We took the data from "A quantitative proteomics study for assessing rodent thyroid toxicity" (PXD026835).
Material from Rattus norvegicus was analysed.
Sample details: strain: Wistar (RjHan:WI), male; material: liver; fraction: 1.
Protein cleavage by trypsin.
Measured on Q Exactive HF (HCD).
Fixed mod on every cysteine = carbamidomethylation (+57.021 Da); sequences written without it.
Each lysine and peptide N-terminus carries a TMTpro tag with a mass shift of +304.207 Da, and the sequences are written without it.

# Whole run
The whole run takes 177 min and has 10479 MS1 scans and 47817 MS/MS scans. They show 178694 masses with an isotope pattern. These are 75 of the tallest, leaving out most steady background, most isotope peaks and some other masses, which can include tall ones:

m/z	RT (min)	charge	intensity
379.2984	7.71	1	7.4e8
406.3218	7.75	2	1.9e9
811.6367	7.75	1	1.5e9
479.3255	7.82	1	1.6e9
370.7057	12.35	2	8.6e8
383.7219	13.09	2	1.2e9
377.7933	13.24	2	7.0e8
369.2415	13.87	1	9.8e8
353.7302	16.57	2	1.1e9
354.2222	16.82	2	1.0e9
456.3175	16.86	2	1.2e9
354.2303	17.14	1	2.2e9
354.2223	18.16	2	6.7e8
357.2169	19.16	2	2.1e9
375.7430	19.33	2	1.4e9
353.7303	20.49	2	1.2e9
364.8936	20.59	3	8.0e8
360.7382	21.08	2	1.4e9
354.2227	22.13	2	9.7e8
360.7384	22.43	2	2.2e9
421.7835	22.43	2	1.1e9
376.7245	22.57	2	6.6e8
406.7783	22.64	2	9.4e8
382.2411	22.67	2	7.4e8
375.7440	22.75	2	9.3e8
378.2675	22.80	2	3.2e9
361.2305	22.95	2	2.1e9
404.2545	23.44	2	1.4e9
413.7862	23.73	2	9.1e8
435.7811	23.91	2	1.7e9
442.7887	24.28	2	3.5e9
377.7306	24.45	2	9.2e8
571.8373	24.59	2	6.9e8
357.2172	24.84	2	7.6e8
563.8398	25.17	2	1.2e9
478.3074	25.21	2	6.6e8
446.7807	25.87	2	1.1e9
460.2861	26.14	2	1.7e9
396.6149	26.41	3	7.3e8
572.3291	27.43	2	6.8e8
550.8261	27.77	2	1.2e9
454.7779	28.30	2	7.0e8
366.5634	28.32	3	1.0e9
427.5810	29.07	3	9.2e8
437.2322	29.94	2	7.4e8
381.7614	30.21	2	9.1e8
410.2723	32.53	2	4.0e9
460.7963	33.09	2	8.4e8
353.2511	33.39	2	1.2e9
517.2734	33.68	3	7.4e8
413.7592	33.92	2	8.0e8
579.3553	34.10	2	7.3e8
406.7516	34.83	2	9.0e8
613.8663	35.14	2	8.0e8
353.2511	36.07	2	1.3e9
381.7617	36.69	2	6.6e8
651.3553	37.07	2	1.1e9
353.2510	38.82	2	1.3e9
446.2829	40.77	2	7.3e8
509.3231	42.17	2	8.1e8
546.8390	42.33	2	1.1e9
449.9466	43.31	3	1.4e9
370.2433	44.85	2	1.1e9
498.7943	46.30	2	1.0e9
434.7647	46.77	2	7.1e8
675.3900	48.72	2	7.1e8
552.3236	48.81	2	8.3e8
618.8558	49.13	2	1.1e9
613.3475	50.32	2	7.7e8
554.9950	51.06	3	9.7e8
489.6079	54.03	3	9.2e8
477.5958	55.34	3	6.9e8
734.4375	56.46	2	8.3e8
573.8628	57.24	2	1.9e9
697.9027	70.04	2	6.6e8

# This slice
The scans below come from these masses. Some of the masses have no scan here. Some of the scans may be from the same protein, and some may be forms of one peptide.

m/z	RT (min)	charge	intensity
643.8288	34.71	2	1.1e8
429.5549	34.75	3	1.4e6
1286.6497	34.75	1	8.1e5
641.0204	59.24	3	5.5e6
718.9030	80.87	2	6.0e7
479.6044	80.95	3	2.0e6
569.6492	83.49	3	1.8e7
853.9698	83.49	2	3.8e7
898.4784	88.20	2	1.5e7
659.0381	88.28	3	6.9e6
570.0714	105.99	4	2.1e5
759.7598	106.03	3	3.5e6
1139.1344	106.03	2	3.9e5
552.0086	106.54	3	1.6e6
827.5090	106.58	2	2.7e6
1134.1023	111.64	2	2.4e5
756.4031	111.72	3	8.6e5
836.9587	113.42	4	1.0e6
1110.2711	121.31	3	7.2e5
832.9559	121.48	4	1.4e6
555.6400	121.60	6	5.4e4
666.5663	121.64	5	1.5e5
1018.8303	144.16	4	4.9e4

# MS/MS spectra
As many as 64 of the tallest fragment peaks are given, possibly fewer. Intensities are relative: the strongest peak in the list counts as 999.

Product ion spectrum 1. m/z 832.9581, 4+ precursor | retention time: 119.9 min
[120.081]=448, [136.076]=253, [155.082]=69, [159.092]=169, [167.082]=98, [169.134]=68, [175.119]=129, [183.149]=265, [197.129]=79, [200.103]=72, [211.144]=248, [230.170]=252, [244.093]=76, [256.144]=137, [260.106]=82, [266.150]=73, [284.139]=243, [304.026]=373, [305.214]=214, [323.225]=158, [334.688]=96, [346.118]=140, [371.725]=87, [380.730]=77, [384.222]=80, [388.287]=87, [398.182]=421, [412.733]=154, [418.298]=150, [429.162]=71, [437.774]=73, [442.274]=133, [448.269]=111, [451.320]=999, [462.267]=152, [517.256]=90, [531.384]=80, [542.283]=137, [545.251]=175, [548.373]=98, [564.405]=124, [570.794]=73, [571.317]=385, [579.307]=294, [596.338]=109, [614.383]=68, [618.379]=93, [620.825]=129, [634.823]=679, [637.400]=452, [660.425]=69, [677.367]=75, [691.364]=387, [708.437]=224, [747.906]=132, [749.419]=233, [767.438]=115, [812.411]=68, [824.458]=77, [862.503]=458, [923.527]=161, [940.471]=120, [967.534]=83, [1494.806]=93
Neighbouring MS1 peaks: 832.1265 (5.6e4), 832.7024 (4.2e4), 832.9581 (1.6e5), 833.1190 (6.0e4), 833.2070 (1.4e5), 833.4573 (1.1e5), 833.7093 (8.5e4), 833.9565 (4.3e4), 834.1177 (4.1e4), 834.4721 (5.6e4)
Marked peaks: 120.081 [imm F], 159.092 [imm W], 169.134 [internal PV-CO], 183.149 [internal IP-CO], 197.129 [internal PV], 200.103 [internal QA], 211.144 [internal IP], 256.144 [internal PW-CO], 260.106 [internal VC], 284.139 [internal PW], 305.214 [cleaved tag], 334.688 [b3^2+], 346.118 [internal CGQ], 384.222 [b4^2+], 398.182 [internal PWN], 412.733 [b5^2+], 442.274 [b1], 451.320 [y1], 462.267 [b6^2+], 542.283 [b7^2+], 545.251 [internal PWNF], 570.794 [b8^2+], 571.317 [b2], 634.823 [b9^2+], 637.400 [y2], 691.364 [b10^2+], 708.437 [y3], 747.906 [b11^2+], 767.438 [b4], 824.458 [b5], 923.527 [b6], 967.534 [y5], 1494.806 [b11]
Peptide call: HEPVGVCGQIIPWNFPLLMQAWK
Match probability: 99%
Source protein: Aldehyde dehydrogenase, mitochondrial (Aldh2, P11884)

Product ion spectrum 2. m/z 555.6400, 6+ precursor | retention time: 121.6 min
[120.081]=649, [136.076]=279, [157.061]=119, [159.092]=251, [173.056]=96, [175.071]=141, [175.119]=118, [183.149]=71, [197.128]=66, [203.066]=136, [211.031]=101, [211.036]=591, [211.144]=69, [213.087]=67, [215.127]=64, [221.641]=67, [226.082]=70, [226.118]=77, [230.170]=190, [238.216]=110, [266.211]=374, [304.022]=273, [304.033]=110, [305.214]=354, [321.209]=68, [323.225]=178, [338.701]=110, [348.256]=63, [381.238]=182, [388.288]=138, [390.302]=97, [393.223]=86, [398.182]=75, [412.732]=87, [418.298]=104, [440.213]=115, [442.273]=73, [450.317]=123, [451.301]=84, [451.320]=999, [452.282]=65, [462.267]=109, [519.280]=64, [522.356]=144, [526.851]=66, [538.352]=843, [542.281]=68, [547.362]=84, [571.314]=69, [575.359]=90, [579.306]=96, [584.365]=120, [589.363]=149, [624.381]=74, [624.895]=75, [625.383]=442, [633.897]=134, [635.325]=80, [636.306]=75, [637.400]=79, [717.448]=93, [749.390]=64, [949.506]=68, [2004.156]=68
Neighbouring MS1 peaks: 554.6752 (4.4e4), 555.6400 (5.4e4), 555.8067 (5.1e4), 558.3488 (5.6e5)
The same neutral mass as scan 1, in a different charge state, but 2 min later. Recurring here: that scan's b1, b2, b5^2+, b6^2+, b7^2+, y1 and y2.
Marked peaks: 120.081 [imm F], 159.092 [imm W], 221.641 [b1^2+], 305.214 [cleaved tag], 398.182 [internal PWN], 412.732 [b5^2+], 442.273 [b1], 451.320 [y1], 462.267 [b6^2+], 542.281 [b7^2+], 571.314 [b2], 637.400 [y2]
Peptide call: HEPVGVCGQIIPWNFPLLMQAWK
Match probability: 90%
Source protein: Aldehyde dehydrogenase, mitochondrial (Aldh2, P11884)

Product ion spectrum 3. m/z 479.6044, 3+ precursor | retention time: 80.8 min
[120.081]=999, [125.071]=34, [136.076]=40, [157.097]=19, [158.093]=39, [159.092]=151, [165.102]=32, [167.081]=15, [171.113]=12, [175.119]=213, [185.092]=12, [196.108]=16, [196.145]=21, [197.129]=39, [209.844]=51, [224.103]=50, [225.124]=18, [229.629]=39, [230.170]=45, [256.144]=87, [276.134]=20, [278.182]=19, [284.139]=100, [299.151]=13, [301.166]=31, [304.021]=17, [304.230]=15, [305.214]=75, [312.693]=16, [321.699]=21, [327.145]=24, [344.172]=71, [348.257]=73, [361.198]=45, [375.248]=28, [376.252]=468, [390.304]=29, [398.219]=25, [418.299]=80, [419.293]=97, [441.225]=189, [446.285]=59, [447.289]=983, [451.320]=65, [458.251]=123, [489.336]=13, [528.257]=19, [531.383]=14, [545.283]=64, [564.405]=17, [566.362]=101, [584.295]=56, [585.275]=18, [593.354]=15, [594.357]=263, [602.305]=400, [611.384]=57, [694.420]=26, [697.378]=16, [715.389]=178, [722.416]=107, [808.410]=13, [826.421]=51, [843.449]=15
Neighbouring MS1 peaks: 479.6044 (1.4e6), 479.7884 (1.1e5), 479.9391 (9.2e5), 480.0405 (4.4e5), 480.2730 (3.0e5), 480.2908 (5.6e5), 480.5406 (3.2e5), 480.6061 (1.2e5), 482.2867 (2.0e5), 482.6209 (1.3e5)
Marked peaks: 120.081 [imm F], 157.097 [internal SP-CO], 158.093 [y1-NH3], 159.092 [imm W], 167.081 [internal SP-H2O], 171.113 [internal LG], 175.119 [y1], 185.092 [internal SP], 229.629 [y3^2+], 256.144 [internal PW-CO], 276.134 [internal FQ], 284.139 [internal PW], 305.214 [cleaved tag], 344.172 [y2-NH3], 348.257 [a1], 361.198 [y2], 376.252 [b1], 419.293 [a2], 441.225 [y3-NH3], 447.289 [b2], 458.251 [y3], 528.257 [y4-NH3], 545.283 [y4], 566.362 [a3], 584.295 [y5-H2O], 585.275 [y5-NH3], 594.357 [b3], 602.305 [y5], 694.420 [a4], 697.378 [y6-H2O], 715.389 [y6], 722.416 [b4], 826.421 [y7-NH3], 843.449 [y7]
Peptide call: AAFQLGSPWR
Match probability: 99%
Source protein: Aldehyde dehydrogenase, mitochondrial (Aldh2, P11884)

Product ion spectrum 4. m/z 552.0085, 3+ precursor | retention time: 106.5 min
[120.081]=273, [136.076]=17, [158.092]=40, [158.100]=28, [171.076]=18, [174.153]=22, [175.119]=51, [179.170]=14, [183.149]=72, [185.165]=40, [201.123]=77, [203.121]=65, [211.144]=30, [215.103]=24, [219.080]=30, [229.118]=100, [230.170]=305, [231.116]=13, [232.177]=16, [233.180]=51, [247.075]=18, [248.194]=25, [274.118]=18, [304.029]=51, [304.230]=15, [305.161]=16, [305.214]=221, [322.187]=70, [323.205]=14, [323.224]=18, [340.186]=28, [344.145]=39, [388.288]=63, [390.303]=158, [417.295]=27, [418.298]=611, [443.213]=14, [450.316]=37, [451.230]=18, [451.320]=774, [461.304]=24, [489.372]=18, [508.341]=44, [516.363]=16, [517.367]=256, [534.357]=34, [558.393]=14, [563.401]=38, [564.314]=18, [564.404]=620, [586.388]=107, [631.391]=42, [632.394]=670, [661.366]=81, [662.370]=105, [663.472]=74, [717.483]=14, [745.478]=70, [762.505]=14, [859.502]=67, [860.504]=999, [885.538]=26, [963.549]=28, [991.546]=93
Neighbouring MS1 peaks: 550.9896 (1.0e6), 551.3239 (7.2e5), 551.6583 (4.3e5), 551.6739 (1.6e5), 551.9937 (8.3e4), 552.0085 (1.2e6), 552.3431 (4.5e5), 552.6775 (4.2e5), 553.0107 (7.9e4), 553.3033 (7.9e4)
Marked peaks: 201.123 [internal DL-CO], 203.121 [internal MV-CO], 215.103 [internal VD], 219.080 [internal DM-CO], 229.118 [internal DL], 231.116 [internal MV], 247.075 [internal DM], 305.214 [cleaved tag], 344.145 [internal DLD], 390.303 [a1], 418.298 [b1], 443.213 [internal VDLD], 451.320 [y1], 489.372 [a2], 517.367 [b2], 564.404 [y2], 632.394 [b3], 663.472 [y3], 717.483 [a4], 745.478 [b4], 860.504 [b5], 963.549 [a6], 991.546 [b6]
Peptide call: LVDLDMVLK
Match probability: 99%
Source protein: Aldehyde dehydrogenase, mitochondrial (Aldh2, P11884)

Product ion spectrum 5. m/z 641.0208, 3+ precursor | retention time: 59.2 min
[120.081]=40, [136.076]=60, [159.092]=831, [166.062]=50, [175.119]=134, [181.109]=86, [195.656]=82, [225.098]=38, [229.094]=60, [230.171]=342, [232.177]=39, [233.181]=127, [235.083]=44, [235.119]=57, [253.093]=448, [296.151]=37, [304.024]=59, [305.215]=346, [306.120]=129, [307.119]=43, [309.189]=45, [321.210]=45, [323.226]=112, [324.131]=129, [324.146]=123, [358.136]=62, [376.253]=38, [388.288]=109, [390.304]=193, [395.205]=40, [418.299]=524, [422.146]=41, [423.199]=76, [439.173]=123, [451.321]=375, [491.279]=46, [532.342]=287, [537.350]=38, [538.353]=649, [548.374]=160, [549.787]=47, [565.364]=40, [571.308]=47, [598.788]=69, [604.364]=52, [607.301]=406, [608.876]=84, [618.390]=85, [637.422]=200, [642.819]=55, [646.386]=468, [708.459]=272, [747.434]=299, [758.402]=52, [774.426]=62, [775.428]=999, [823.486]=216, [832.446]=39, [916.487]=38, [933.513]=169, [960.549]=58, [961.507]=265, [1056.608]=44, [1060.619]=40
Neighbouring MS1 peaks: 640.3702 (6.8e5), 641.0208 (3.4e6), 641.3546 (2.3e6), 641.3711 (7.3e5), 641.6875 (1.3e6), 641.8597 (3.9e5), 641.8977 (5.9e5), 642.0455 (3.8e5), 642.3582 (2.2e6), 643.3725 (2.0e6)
Marked peaks: 159.092 [imm W], 225.098 [internal HD-CO], 229.094 [internal NN], 253.093 [internal HD], 296.151 [internal WH-CO], 305.215 [cleaved tag], 324.131 [internal HDA], 324.146 [internal WH], 358.136 [internal NNE], 390.304 [a1], 418.299 [b1], 423.199 [internal HDAV], 439.173 [internal WHD], 451.321 [y1], 532.342 [b2], 538.353 [y2], 549.787 [b6^2+], 598.788 [b7-NH3^2+], 607.301 [b7^2+], 618.390 [a3], 637.422 [y3], 642.819 [b8^2+], 646.386 [b3], 708.459 [y4], 747.434 [a4], 758.402 [b4-NH3], 775.428 [b4], 823.486 [y5], 933.513 [a5], 960.549 [y6], 961.507 [b5]
Peptide call: INNEWHDAVSK
Match probability: 99%
Source protein: Aldehyde dehydrogenase, mitochondrial (Aldh2, P11884) (or a close relative)

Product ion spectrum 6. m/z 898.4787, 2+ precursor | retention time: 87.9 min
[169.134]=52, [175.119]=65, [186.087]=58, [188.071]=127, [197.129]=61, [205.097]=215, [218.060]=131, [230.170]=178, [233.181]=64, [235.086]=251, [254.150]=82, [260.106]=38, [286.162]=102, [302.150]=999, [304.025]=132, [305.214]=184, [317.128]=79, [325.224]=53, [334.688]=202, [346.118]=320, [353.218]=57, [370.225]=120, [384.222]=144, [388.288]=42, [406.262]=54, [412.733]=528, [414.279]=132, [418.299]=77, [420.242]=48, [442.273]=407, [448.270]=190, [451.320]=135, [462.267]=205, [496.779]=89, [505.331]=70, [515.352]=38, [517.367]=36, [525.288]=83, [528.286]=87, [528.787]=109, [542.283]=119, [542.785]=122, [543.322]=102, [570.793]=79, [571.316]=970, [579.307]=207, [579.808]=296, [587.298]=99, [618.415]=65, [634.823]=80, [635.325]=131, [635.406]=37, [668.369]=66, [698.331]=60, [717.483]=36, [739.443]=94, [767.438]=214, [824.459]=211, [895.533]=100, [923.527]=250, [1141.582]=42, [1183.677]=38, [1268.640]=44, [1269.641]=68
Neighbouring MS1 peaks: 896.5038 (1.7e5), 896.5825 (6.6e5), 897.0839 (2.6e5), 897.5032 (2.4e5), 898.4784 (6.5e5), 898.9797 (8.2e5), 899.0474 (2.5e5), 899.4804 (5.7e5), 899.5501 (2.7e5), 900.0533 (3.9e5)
Compared with scan 2, the neutral mass is about 1532.85 Da lighter. Recurring here: that scan's b1, b2, b6^2+ and b7^2+.
Marked peaks: 169.134 [internal PV-CO], 186.087 [internal GQ], 197.129 [internal PV], 205.097 [y1], 218.060 [internal CG], 254.150 [internal PVG], 260.106 [internal VC], 302.150 [y2], 305.214 [cleaved tag], 317.128 [internal GVC], 346.118 [internal CGQ], 353.218 [internal PVGV], 414.279 [a1], 442.273 [b1], 462.267 [b6^2+], 542.283 [b7^2+], 542.785 [b7^2+ isotope], 543.322 [a2], 570.793 [b8^2+], 571.316 [b2], 634.823 [b9^2+], 668.369 [b3], 739.443 [a4], 767.438 [b4], 824.459 [b5], 895.533 [a6], 923.527 [b6], 1268.640 [b9], 1269.641 [b9 isotope]
Peptide call: HEPVGVCGQIIPW
Match probability: 99%
Source protein: Aldehyde dehydrogenase, mitochondrial (Aldh2, P11884) (or a close relative)

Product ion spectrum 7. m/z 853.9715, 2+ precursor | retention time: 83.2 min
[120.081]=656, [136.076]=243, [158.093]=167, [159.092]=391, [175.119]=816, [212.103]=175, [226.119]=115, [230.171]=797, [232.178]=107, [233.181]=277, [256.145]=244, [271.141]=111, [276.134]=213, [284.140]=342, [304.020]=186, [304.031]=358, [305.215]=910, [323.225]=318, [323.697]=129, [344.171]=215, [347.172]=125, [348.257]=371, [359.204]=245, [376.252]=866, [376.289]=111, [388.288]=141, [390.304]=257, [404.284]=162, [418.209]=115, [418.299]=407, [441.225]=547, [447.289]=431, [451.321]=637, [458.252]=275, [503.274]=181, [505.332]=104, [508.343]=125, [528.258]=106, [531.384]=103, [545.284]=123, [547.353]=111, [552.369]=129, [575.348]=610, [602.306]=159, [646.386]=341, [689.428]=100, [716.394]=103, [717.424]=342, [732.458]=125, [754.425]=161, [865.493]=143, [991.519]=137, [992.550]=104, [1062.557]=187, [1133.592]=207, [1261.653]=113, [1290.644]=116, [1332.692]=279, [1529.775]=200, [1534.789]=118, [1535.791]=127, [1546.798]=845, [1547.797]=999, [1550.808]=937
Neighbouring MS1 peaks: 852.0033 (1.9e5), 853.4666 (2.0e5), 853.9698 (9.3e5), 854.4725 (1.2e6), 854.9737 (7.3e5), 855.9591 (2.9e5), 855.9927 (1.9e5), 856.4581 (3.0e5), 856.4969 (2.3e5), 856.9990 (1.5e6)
Against scan 3, this peptide measures about 270.14 Da heavier. The peaks in common include scan 3's b1, b2, y1, y3, y4 and y5. Moved by the same mass: scan 3's b4 to 992.550 (b7 here).
Marked peaks: 120.081 [imm F], 158.093 [y1-NH3], 159.092 [imm W], 175.119 [y1], 271.141 [internal AQA], 305.215 [cleaved tag], 344.171 [y2-NH3], 347.172 [internal AFQ], 348.257 [a1], 376.252 [b1], 418.209 [internal QAAF], 441.225 [y3-NH3], 447.289 [b2], 458.252 [y3], 528.258 [y4-NH3], 545.284 [y4], 547.353 [a3], 575.348 [b3], 602.306 [y5], 646.386 [b4], 689.428 [a5], 717.424 [b5], 992.550 [b7]
Peptide call: AAQAAFQLGSPWR
Match probability: 99%
Source protein: Aldehyde dehydrogenase, mitochondrial (Aldh2, P11884)

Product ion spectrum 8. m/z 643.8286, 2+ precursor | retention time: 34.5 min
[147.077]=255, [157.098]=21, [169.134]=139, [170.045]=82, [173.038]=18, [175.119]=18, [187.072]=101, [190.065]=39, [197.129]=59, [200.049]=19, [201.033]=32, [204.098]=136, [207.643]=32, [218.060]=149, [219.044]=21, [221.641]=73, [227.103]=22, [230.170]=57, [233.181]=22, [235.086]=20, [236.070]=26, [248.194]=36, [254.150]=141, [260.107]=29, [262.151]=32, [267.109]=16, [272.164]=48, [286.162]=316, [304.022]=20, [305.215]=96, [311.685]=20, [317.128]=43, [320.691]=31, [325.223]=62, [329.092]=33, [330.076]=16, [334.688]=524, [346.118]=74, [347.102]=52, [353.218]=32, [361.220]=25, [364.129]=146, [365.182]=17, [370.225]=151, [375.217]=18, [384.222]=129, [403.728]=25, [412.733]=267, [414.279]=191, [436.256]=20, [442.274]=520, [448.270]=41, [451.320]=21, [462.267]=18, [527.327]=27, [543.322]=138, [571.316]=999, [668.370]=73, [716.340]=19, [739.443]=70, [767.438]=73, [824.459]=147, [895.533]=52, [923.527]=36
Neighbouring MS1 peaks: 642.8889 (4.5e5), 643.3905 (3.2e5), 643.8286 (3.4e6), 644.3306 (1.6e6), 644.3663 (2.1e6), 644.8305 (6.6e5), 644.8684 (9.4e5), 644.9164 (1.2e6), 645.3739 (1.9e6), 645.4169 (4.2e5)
Against scan 6, this peptide measures about 509.30 Da lighter. Shared peaks include that scan's b1, b2, b3, b4, b5, b6 and b6^2+.
Marked peaks: 147.077 [y1], 157.098 [internal VG], 169.134 [internal PV-CO], 187.072 [y2-NH3], 190.065 [internal CG-CO], 197.129 [internal PV], 204.098 [y2], 218.060 [internal CG], 227.103 [internal EP], 254.150 [internal PVG], 260.107 [internal VC], 305.215 [cleaved tag], 317.128 [internal GVC], 346.118 [y3-H2O], 347.102 [y3-NH3], 353.218 [internal PVGV], 364.129 [y3], 375.217 [b4-H2O^2+], 384.222 [b4^2+], 403.728 [b5-H2O^2+], 412.733 [b5^2+], 414.279 [a1], 442.274 [b1], 462.267 [b6^2+], 543.322 [a2], 571.316 [b2], 668.370 [b3], 716.340 [y7], 739.443 [a4], 767.438 [b4], 824.459 [b5], 895.533 [a6], 923.527 [b6]
Peptide call: HEPVGVCGQ
Match probability: 99%
Source protein: Aldehyde dehydrogenase, mitochondrial (Aldh2, P11884) (or a close relative)

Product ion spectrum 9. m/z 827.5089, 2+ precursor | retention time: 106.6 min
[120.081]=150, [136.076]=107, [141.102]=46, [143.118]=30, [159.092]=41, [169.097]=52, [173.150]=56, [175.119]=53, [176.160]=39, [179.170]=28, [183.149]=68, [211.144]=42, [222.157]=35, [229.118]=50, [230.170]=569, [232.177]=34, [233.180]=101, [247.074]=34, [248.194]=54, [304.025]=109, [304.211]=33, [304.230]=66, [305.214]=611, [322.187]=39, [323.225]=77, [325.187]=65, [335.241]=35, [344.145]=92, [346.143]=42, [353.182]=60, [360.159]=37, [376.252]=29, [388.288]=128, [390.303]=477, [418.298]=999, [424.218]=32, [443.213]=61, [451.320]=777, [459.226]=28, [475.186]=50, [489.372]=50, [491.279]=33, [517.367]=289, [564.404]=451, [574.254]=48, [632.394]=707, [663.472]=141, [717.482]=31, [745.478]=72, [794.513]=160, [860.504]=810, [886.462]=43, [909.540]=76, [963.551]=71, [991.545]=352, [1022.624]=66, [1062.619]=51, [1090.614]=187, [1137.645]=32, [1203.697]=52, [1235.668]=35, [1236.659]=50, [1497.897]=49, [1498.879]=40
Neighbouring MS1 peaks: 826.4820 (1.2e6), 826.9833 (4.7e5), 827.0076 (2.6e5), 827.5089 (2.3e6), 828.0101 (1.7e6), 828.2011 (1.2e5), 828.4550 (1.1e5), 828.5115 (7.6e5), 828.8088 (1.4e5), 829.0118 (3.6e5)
The same neutral mass as scan 4, at another charge and at about the same time. Recurring here: that scan's b2, b3, b4, b5, b6, y1, y2 and y3.
Marked peaks: 229.118 [internal DL], 247.074 [internal DM], 305.214 [cleaved tag], 344.145 [internal DLD], 346.143 [internal DMV], 360.159 [internal LDM], 390.303 [a1], 418.298 [b1], 443.213 [internal VDLD], 451.320 [y1], 459.226 [internal LDMV], 475.186 [internal DLDM], 489.372 [a2], 517.367 [b2], 564.404 [y2], 632.394 [b3], 663.472 [y3], 717.482 [a4], 745.478 [b4], 794.513 [y4], 860.504 [b5], 909.540 [y5], 963.551 [a6], 991.545 [b6], 1022.624 [y6], 1062.619 [a7], 1090.614 [b7], 1137.645 [y7], 1203.697 [b8]
Peptide call: LVDLDMVLK
Match probability: 99%
Source protein: Aldehyde dehydrogenase, mitochondrial (Aldh2, P11884)

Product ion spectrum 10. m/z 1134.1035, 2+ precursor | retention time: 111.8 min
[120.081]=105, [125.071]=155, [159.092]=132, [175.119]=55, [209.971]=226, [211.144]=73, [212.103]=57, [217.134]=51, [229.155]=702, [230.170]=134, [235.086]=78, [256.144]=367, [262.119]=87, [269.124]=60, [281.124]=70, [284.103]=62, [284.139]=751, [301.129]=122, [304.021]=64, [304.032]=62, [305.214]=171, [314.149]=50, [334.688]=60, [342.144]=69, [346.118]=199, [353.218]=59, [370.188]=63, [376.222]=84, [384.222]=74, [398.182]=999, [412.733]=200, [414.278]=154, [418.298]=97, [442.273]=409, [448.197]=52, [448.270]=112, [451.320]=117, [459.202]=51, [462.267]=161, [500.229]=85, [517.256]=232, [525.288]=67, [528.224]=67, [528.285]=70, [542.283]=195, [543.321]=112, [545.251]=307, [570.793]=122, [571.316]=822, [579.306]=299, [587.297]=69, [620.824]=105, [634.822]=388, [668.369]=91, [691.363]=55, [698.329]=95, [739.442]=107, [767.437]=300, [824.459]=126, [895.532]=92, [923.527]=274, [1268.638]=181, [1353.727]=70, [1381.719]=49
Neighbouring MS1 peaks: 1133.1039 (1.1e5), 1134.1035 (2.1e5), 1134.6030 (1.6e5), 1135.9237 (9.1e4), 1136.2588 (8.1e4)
Relative to scan 6, the neutral mass is about 471.25 Da heavier. Shared peaks include scan 6's b2, b3, b4, b5, b6, b8^2+, b9 and b9^2+.
Marked peaks: 120.081 [imm F], 159.092 [imm W], 211.144 [y2-H2O], 229.155 [y2], 305.214 [cleaved tag], 346.118 [internal CGQ], 353.218 [internal PVGV], 376.222 [y3], 398.182 [internal PWN], 414.278 [a1], 442.273 [b1], 448.197 [internal WNF], 459.202 [internal CGQI], 543.321 [a2], 545.251 [internal PWNF], 570.793 [b8^2+], 571.316 [b2], 634.822 [b9^2+], 668.369 [b3], 691.363 [b10^2+], 739.442 [a4], 767.437 [b4], 824.459 [b5], 895.532 [a6], 923.527 [b6], 1268.638 [b9], 1353.727 [a10], 1381.719 [b10]
Peptide call: HEPVGVCGQIIPWNFPL
Match probability: 99%
Source protein: Aldehyde dehydrogenase, mitochondrial (Aldh2, P11884) (or a close relative)

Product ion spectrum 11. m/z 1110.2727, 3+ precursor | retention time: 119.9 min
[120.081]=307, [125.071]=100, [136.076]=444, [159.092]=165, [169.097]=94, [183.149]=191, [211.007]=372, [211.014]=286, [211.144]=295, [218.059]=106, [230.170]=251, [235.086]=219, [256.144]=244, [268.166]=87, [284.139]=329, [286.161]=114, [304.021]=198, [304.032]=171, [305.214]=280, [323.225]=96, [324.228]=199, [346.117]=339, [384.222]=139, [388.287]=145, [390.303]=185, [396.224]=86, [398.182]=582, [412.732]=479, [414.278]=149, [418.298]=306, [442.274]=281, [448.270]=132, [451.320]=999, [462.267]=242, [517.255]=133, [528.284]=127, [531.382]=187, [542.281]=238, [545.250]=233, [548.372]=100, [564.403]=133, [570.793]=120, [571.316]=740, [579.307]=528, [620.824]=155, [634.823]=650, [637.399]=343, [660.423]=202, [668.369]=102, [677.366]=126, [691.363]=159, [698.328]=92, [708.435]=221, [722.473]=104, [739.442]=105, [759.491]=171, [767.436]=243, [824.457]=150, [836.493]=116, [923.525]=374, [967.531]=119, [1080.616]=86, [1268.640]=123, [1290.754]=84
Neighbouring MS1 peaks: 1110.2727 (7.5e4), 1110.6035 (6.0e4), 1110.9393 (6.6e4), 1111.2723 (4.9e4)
The same neutral mass as scan 2, in a different charge state, but 2 min earlier. Recurring here: scan 2's b1, b2, b5^2+, b6^2+, b7^2+, y1 and y2.
Marked peaks: 120.081 [imm F], 159.092 [imm W], 183.149 [internal IP-CO], 211.144 [internal IP], 218.059 [internal CG], 256.144 [internal PW-CO], 284.139 [internal PW], 286.161 [b2^2+], 305.214 [cleaved tag], 324.228 [internal IIP], 346.117 [internal CGQ], 384.222 [b4^2+], 398.182 [internal PWN], 412.732 [b5^2+], 414.278 [a1], 442.274 [b1], 451.320 [y1], 462.267 [b6^2+], 542.281 [b7^2+], 545.250 [internal PWNF], 570.793 [b8^2+], 571.316 [b2], 634.823 [b9^2+], 637.399 [y2], 668.369 [b3], 691.363 [b10^2+], 708.435 [y3], 739.442 [a4], 767.436 [b4], 824.457 [b5], 836.493 [y4], 923.525 [b6], 967.531 [y5], 1080.616 [y6], 1268.640 [b9], 1290.754 [y8]
Peptide call: HEPVGVCGQIIPWNFPLLMQAWK
Match probability: 99%
Source protein: Aldehyde dehydrogenase, mitochondrial (Aldh2, P11884)

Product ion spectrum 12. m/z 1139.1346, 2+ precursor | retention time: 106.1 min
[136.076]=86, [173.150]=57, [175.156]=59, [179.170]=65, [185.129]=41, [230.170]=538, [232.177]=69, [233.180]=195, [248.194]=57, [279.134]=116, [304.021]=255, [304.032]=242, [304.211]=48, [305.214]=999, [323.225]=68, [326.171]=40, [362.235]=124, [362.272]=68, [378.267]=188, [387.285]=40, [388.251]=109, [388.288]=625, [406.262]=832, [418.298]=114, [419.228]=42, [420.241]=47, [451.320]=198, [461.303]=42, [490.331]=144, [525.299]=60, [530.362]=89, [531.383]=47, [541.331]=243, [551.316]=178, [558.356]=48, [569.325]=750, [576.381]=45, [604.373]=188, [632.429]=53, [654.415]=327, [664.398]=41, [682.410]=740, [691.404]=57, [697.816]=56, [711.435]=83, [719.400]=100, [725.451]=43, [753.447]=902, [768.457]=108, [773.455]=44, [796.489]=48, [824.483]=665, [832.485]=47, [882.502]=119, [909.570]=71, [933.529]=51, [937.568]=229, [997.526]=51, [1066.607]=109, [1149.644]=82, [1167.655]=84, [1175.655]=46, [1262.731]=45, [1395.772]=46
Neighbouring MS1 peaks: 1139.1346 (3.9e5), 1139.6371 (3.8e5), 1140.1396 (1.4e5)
Marked peaks: 136.076 [imm Y], 185.129 [internal LA], 279.134 [y2], 305.214 [cleaved tag], 378.267 [a1], 406.262 [b1], 419.228 [internal YLAA], 490.331 [internal GK], 530.362 [internal KP], 541.331 [a2], 551.316 [b2-H2O], 569.325 [b2], 604.373 [internal NGK], 654.415 [a3], 664.398 [b3-H2O], 682.410 [b3], 711.435 [y3], 719.400 [internal DNGK], 725.451 [a4], 753.447 [b4], 768.457 [y4], 796.489 [a5], 824.483 [b5], 882.502 [y5], 909.570 [a6], 937.568 [b6], 997.526 [y6], 1066.607 [b7], 1149.644 [b8-H2O], 1167.655 [b8], 1262.731 [b9-H2O], 1395.772 [b10]
Peptide call: TYLAALETLDNGKPY
Match probability: 99%
Source protein: Aldehyde dehydrogenase, mitochondrial (Aldh2, P11884)

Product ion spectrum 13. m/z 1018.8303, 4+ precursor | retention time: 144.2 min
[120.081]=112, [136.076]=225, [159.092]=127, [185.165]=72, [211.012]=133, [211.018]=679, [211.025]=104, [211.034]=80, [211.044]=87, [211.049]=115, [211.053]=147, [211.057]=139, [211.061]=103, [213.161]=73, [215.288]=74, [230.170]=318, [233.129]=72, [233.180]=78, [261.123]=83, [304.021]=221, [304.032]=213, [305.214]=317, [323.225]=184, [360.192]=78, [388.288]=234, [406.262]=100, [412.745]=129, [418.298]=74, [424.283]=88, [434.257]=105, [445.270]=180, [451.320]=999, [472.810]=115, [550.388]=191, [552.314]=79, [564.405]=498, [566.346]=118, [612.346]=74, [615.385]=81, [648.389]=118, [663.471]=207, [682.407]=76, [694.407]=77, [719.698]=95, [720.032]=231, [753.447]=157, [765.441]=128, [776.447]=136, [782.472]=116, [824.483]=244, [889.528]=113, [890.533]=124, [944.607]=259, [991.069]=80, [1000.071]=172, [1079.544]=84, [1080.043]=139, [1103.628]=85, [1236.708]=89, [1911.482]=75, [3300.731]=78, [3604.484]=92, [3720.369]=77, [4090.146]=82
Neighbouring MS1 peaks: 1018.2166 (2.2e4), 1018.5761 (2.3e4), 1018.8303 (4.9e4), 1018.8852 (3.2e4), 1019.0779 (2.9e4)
Marked peaks: 136.076 [imm Y], 305.214 [cleaved tag], 360.192 [internal PYV], 406.262 [b1], 451.320 [y1], 564.405 [y2], 663.471 [y3], 682.407 [b3], 753.447 [b4], 824.483 [b5], 991.069 [b13-H2O^2+], 1000.071 [b13^2+], 1236.708 [y8]
Peptide call: TYLAALETLDNGKPYVISYLVDLDMVLK selected as M+2
Match probability: 90%
Source protein: Aldehyde dehydrogenase, mitochondrial (Aldh2, P11884)

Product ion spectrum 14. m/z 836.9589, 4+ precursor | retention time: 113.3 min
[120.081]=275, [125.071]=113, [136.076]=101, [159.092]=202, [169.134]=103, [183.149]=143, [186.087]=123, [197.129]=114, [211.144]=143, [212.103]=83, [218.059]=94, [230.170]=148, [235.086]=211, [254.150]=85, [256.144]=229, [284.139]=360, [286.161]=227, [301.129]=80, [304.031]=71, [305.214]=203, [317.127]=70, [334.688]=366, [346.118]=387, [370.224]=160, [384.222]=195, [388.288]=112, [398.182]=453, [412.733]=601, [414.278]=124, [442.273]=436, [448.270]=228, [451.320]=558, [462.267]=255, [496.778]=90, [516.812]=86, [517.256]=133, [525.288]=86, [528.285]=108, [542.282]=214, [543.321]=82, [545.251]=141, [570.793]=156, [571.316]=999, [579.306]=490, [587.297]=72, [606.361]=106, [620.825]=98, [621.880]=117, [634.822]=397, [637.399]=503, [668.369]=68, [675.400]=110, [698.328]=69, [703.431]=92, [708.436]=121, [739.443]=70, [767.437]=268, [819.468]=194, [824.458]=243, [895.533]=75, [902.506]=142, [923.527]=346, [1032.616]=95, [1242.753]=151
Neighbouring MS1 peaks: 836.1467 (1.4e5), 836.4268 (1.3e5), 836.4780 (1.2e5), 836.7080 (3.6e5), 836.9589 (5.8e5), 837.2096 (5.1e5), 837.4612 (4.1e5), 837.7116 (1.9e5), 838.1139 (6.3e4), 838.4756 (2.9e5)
Compared with scan 1, the neutral mass is about 16.00 Da heavier. The peaks in common include scan 1's b6, b6^2+, b7^2+, b8^2+, b9^2+, y1, y2 and y3.
Marked peaks: 120.081 [imm F], 159.092 [imm W], 169.134 [internal PV-CO], 183.149 [internal IP-CO], 186.087 [internal GQ], 197.129 [internal PV], 211.144 [internal IP], 218.059 [internal CG], 254.150 [internal PVG], 256.144 [internal PW-CO], 284.139 [internal PW], 286.161 [b2^2+], 301.129 [internal WN], 305.214 [cleaved tag], 317.127 [internal GVC], 334.688 [b3^2+], 346.118 [internal CGQ], 384.222 [b4^2+], 398.182 [internal PWN], 412.733 [b5^2+], 414.278 [a1], 442.273 [b1], 451.320 [y1], 462.267 [b6^2+], 542.282 [b7^2+], 543.321 [a2], 545.251 [internal PWNF], 570.793 [b8^2+], 571.316 [b2], 634.822 [b9^2+], 637.399 [y2], 668.369 [b3], 708.436 [y3], 739.443 [a4], 767.437 [b4], 819.468 [y4-NH3], 824.458 [b5], 895.533 [a6], 923.527 [b6], 1032.616 [y6-CH4SO], 1242.753 [y8-CH4SO]
Peptide call: HEPVGVCGQIIPWNFPLLM[+15.9949]QAWK
Match probability: 99%
Source protein: Aldehyde dehydrogenase, mitochondrial (Aldh2, P11884)

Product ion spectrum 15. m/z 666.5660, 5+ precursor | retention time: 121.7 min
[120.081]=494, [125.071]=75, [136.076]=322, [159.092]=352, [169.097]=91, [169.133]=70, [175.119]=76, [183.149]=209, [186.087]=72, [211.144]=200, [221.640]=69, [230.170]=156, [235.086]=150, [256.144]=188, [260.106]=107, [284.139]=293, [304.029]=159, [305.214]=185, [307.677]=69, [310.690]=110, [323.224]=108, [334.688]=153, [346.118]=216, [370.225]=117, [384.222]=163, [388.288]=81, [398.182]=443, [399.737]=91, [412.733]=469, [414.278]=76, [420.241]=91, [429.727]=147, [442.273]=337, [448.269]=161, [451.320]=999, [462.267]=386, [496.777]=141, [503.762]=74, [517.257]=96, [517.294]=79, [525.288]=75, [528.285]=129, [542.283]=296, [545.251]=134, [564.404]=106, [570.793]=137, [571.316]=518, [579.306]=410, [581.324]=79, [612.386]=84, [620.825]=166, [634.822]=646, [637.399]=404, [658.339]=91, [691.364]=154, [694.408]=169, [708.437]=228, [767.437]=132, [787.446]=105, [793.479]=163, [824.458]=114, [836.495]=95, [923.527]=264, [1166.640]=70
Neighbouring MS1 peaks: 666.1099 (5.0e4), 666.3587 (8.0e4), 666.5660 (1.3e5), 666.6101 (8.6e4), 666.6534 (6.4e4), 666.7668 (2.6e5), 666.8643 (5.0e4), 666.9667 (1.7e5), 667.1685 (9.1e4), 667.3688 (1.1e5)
The same neutral mass as scan 11, in a different charge state, but 2 min later. The peaks in common include scan 11's b7^2+, b8^2+, b9^2+, b10^2+, y1, y2, y3 and y4.
Marked peaks: 120.081 [imm F], 159.092 [imm W], 183.149 [internal IP-CO], 186.087 [internal GQ], 211.144 [internal IP], 221.640 [b1^2+], 256.144 [internal PW-CO], 260.106 [internal VC], 284.139 [internal PW], 305.214 [cleaved tag], 310.690 [y2-NH3^2+], 334.688 [b3^2+], 346.118 [internal CGQ], 384.222 [b4^2+], 398.182 [internal PWN], 412.733 [b5^2+], 414.278 [a1], 442.273 [b1], 451.320 [y1], 462.267 [b6^2+], 542.283 [b7^2+], 545.251 [internal PWNF], 570.793 [b8^2+], 571.316 [b2], 634.822 [b9^2+], 637.399 [y2], 691.364 [b10^2+], 708.437 [y3], 767.437 [b4], 824.458 [b5], 836.495 [y4], 923.527 [b6]
Peptide call: HEPVGVCGQIIPWNFPLLMQAWK
Match probability: 99%
Source protein: Aldehyde dehydrogenase, mitochondrial (Aldh2, P11884)

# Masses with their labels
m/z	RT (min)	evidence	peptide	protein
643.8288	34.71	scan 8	HEPVGVCGQ	Aldh2 (or a close relative)
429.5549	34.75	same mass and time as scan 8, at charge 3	HEPVGVCGQ	Aldh2 (or a close relative)
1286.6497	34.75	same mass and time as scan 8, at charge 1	HEPVGVCGQ	Aldh2 (or a close relative)
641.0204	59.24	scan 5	INNEWHDAVSK	Aldh2 (or a close relative)
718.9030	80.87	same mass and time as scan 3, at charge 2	AAFQLGSPWR	Aldh2
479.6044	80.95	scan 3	AAFQLGSPWR	Aldh2
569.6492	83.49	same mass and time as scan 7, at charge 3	AAQAAFQLGSPWR	Aldh2
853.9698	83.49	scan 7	AAQAAFQLGSPWR	Aldh2
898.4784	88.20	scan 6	HEPVGVCGQIIPW	Aldh2 (or a close relative)
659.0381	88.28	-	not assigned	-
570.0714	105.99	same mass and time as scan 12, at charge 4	TYLAALETLDNGKPY	Aldh2
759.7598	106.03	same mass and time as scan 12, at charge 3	TYLAALETLDNGKPY	Aldh2
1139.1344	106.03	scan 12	TYLAALETLDNGKPY	Aldh2
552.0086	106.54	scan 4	LVDLDMVLK	Aldh2
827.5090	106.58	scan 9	LVDLDMVLK	Aldh2
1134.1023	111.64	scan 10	HEPVGVCGQIIPWNFPL	Aldh2 (or a close relative)
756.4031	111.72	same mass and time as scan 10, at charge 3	HEPVGVCGQIIPWNFPL	Aldh2 (or a close relative)
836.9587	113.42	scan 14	HEPVGVCGQIIPWNFPLLM[+15.9949]QAWK	Aldh2
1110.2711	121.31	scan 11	HEPVGVCGQIIPWNFPLLMQAWK	Aldh2
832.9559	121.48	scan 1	HEPVGVCGQIIPWNFPLLMQAWK	Aldh2
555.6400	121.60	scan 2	HEPVGVCGQIIPWNFPLLMQAWK	Aldh2
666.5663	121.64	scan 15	HEPVGVCGQIIPWNFPLLMQAWK	Aldh2
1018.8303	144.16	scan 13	TYLAALETLDNGKPYVISYLVDLDMVLK selected as M+2	Aldh2

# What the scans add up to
- Scans 1, 2, 3, 4, 5, 6, 7, 8, 9, 10, 11, 12, 13, 14 and 15: 10 peptides of Aldehyde dehydrogenase, mitochondrial (Aldh2, P11884). These scans cover residues 43-53, 84-96, 119-146 and 175-197 of its 519 residues. 4 of the peptides could also come from a close relative.